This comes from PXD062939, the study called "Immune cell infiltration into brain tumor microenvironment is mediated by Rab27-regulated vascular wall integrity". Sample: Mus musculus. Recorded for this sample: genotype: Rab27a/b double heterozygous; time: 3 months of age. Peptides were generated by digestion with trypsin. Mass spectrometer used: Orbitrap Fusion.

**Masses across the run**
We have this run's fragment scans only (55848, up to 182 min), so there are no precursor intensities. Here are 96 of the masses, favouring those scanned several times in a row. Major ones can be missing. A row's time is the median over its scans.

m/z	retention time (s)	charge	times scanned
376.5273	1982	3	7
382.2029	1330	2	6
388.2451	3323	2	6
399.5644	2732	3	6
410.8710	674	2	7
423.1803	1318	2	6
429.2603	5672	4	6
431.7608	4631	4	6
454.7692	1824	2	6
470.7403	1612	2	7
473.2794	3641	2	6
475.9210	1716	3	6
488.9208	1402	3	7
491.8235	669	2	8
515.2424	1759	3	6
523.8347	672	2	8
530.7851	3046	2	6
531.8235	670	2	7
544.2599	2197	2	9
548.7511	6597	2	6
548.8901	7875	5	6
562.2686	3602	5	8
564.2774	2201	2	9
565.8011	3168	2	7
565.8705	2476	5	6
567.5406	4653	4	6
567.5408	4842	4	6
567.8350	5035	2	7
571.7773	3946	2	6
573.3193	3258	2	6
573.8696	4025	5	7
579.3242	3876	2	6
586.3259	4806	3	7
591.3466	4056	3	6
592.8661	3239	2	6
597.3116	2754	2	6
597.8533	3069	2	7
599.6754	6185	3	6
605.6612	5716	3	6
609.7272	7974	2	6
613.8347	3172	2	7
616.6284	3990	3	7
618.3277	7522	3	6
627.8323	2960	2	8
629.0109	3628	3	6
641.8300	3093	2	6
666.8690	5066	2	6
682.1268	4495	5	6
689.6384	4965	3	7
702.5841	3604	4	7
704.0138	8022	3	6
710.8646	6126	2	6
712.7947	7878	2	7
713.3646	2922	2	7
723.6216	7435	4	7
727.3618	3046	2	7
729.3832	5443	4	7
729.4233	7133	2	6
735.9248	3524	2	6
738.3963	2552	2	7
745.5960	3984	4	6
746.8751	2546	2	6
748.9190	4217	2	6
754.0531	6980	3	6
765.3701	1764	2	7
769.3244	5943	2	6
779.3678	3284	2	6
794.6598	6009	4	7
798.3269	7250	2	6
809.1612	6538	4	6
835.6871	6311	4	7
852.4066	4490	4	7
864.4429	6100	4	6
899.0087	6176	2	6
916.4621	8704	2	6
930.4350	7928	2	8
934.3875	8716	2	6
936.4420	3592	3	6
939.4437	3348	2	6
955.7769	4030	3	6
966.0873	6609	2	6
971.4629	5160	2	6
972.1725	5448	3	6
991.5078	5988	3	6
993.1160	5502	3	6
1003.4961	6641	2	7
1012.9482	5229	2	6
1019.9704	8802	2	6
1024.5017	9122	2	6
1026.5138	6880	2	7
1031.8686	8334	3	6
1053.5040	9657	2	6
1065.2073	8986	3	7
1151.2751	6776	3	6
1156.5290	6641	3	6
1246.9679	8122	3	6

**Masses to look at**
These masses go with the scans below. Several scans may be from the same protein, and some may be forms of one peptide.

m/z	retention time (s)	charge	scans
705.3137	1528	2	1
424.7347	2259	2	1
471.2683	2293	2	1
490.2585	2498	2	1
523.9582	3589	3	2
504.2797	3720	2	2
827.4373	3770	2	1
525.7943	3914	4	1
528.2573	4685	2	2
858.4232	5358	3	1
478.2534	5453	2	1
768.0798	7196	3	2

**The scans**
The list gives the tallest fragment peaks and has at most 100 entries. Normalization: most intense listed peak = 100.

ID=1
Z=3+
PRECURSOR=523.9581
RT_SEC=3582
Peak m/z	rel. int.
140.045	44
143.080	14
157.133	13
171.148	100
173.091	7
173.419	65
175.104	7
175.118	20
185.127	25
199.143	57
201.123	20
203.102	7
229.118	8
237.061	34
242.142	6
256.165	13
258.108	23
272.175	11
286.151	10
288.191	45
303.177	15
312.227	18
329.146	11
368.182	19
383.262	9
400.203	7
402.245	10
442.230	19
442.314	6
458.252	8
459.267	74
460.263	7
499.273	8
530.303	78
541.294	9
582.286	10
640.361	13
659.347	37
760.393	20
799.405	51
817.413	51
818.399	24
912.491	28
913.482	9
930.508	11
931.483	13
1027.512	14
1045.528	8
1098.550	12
Ions assigned:
143.080 → internal-AA
157.133 → internal-LA-CO
171.148 → a(2)
175.118 → y(1)
185.127 → internal-LA
199.143 → b(2)
201.123 → internal-DL-CO
229.118 → internal-DL
256.165 → internal-LAA
258.108 → internal-AAD
286.151 → y(2)-NH3
303.177 → y(2)
312.227 → b(3)
329.146 → internal-AAAD
383.262 → b(4)
400.203 → y(8)-H2O^2
402.245 → y(3)
459.267 → y(4)
530.303 → y(5)
640.361 → b(7)
659.347 → y(6)
760.393 → y(7)
799.405 → y(8)-H2O
817.413 → y(8)
912.491 → y(9)-H2O
913.482 → y(9)-NH3
930.508 → y(9)
1027.512 → y(10)-H2O
1045.528 → y(10)
1098.550 → y(11)-H2O
Putative IDs:
1) VVLAAADLGTEAGVQR | confident
From: Sepiapterin reductase (Spr, Q64105)

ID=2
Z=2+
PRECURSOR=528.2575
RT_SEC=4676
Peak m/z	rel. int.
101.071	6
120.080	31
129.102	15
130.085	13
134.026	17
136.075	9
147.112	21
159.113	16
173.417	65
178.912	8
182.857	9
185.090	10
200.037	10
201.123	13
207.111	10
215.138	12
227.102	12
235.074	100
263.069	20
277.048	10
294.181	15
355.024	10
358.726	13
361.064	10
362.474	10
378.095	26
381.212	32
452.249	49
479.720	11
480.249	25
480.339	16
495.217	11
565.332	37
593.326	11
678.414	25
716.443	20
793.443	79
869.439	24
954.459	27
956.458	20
Ions assigned:
120.080 → imm. F
129.102 → y(1)-H2O
130.085 → y(1)-NH3
147.112 → y(1)
235.074 → a(2)
263.069 → b(2)
277.048 → internal-C[+58.0055]D
294.181 → y(2)
378.095 → b(3)
381.212 → y(3)
452.249 → y(4)
565.332 → y(5)
678.414 → y(6)
793.443 → y(7)
954.459 → y(8)
Putative IDs:
1) TC[+58.0055]DLLASFK | fairly confident
From: Serpin B6 (Serpinb6, Q60854)

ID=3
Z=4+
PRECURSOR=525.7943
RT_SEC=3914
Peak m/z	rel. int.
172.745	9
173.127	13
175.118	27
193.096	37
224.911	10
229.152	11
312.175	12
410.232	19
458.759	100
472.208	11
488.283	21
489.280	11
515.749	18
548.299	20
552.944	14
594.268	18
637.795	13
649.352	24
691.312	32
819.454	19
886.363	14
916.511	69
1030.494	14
Ions assigned:
173.127 → a(2)
175.118 → y(1)
312.175 → y(2)
410.232 → y(7)^2
458.759 → y(8)^2
548.299 → y(4)
649.352 → y(5)
819.454 → y(7)
916.511 → y(8)
Putative IDs:
1) LSTQAESLQLLPGLTHVHR | fairly confident
From: Nitric oxide synthase 3 (Nos3, P70313)

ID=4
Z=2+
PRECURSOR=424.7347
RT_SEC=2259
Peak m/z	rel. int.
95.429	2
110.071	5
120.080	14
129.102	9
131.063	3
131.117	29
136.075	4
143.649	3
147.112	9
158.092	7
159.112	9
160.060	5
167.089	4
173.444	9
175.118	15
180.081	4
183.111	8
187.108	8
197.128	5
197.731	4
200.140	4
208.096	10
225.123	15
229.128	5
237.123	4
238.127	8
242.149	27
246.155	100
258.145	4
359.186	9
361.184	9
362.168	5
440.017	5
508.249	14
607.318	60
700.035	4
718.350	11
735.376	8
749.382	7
Ions assigned:
120.080 → imm. F
158.092 → y(1)-NH3
175.118 → y(1)
225.123 → b(2)-NH3
229.128 → y(2)-NH3
242.149 → b(2)
246.155 → y(2)
359.186 → y(6)-H2O^2
361.184 → y(3)
362.168 → internal-VFD
508.249 → y(4)
607.318 → y(5)
718.350 → y(6)-NH3
735.376 → y(6)
Putative IDs:
1) LQVFDAR | confident
From: Nitric oxide synthase 3 (Nos3, P70313) (or a close relative)

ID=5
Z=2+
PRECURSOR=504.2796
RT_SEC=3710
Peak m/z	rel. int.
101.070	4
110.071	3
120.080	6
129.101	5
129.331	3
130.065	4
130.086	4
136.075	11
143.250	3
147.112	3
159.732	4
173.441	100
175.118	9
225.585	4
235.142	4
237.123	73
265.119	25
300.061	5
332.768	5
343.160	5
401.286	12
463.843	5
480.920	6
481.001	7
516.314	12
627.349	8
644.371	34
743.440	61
Ions assigned:
101.070 → imm. Q
136.075 → imm. Y
175.118 → y(1)
237.123 → a(2)
265.119 → b(2)
343.160 → internal-VQD
401.286 → y(3)
516.314 → y(4)
627.349 → y(5)-NH3
644.371 → y(5)
743.440 → y(6)
Putative IDs:
1) TYVQDLLR | confident
From: Nitric oxide synthase 3 (Nos3, P70313)

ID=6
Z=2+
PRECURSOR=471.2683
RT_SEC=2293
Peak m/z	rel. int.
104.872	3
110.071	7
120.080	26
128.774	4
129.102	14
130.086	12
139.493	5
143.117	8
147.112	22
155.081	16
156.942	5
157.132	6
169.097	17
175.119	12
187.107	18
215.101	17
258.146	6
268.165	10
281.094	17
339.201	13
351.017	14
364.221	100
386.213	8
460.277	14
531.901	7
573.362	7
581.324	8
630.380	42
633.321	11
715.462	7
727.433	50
Ions assigned:
129.102 → y(1)-H2O
130.086 → y(1)-NH3
147.112 → y(1)
155.081 → internal-PG
187.107 → a(2)
215.101 → b(2)
258.146 → y(2)-H2O
268.165 → internal-PGL
339.201 → internal-PGLA
364.221 → y(7)^2
460.277 → y(4)
573.362 → y(5)
581.324 → internal-PGLALE
630.380 → y(6)
727.433 → y(7)
Putative IDs:
1) VDPGLALEK | confident
From: SH2 domain-containing adapter protein E (She, Q8BSD5)

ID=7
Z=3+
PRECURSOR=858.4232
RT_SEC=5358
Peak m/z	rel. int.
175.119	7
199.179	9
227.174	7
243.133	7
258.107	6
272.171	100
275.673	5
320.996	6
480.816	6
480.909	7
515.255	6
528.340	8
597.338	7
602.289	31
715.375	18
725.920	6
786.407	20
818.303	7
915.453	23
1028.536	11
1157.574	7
Ions assigned:
175.119 → y(1)
199.179 → a(2)
227.174 → b(2)
243.133 → internal-EL
258.107 → internal-EQ
272.171 → y(2)
515.255 → y(4)
528.340 → b(5)
602.289 → y(5)
715.375 → y(6)
786.407 → y(7)
915.453 → y(8)
1028.536 → y(9)
1157.574 → y(10)
Putative IDs:
1) LLSTLAEESSEQQELEALSQDPR | confident
From: Nitric oxide synthase 3 (Nos3, P70313)

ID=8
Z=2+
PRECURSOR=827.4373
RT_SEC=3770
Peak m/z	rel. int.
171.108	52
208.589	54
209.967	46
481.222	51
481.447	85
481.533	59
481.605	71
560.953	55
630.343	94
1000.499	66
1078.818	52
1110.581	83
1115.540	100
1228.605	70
Ions assigned:
630.343 → y(6)
1000.499 → y(10)
1115.540 → y(11)
1228.605 → y(12)
Putative IDs:
1) ALQLLDGPSEPGETVK | fairly confident
From: SH2 domain-containing adapter protein E (She, Q8BSD5)

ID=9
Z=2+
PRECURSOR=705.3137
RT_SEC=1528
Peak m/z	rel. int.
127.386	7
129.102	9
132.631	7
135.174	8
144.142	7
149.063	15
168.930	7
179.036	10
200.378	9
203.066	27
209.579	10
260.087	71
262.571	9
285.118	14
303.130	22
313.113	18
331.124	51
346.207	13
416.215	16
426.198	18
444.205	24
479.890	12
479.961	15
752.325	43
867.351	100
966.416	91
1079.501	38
Ions assigned:
129.102 → y(1)-H2O
203.066 → b(2)
260.087 → b(3)
303.130 → a(4)
313.113 → b(4)-H2O
331.124 → b(4)
346.207 → y(3)
416.215 → y(4)-NH3
426.198 → b(5)-H2O
444.205 → b(5)
752.325 → y(7)
867.351 → y(8)
966.416 → y(9)
1079.501 → y(10)
Putative IDs:
1) SDGALVDC[+58.0055]GTSAQK | fairly confident
From: Sepiapterin reductase (Spr, Q64105)

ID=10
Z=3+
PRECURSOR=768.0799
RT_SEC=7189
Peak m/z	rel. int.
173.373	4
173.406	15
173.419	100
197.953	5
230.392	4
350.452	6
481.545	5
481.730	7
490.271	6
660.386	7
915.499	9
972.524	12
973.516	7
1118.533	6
Ions assigned:
490.271 → y(4)
660.386 → y(6)
915.499 → y(9)
972.524 → y(10)
1118.533 → b(10)
Putative IDs:
1) LPPDPNLPC[+58.0055]ILVGPGTGIAPFR | tentative
From: Nitric oxide synthase 3 (Nos3, P70313), if the peptide is right

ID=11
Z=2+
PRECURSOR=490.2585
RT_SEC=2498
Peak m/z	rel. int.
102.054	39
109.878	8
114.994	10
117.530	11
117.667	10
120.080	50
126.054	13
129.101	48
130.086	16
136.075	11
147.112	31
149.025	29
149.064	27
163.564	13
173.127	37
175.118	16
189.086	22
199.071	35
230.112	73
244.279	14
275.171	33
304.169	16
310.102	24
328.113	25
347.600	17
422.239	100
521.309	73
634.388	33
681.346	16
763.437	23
Ions assigned:
102.054 → a(1)
120.080 → imm. F
129.101 → y(1)-H2O
130.086 → y(1)-NH3
147.112 → y(1)
189.086 → a(2)
199.071 → b(2)-H2O
275.171 → y(3)
328.113 → b(3)-H2O
422.239 → y(4)
521.309 → y(5)
634.388 → y(6)
763.437 → y(7)
Putative IDs:
1) ESELVFGAK | confident
From: Nitric oxide synthase 3 (Nos3, P70313)

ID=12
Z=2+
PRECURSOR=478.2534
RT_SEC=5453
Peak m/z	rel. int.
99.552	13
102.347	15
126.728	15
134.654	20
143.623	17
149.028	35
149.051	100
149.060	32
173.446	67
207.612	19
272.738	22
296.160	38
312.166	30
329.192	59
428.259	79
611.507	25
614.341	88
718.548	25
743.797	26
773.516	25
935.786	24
Ions assigned: nothing assigned
Putative IDs: unknown

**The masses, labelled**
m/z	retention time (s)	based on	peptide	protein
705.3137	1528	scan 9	SDGALVDC[+58.0055]GTSAQK	Spr
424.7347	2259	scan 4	LQVFDAR	Nos3 (or a close relative)
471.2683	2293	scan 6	VDPGLALEK	She
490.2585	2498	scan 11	ESELVFGAK	Nos3
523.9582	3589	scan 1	VVLAAADLGTEAGVQR	Spr
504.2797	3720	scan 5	TYVQDLLR	Nos3
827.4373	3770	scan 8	ALQLLDGPSEPGETVK	She
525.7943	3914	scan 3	LSTQAESLQLLPGLTHVHR	Nos3
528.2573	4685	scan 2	TC[+58.0055]DLLASFK	Serpinb6
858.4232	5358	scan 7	LLSTLAEESSEQQELEALSQDPR	Nos3
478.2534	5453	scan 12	no label	-
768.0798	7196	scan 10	LPPDPNLPC[+58.0055]ILVGPGTGIAPFR (uncertain)	Nos3, if the peptide is right

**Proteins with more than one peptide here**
- Scans 1 and 9: 2 peptides of Sepiapterin reductase (Spr, Q64105). These scans cover residues 64-79 and 228-241 of its 261 residues.
- Scans 3, 4, 5, 7 and 11: 5 peptides of Nitric oxide synthase 3 (Nos3, P70313). These scans cover residues 166-174, 192-198, 736-754, 875-897 and 1085-1092 of its 1202 residues. 1 of the peptides could also come from a close relative. Scan 10 may belong here too.
- Scans 6 and 8: 2 peptides of SH2 domain-containing adapter protein E (She, Q8BSD5). These scans cover residues 256-271 and 382-390 of its 492 residues.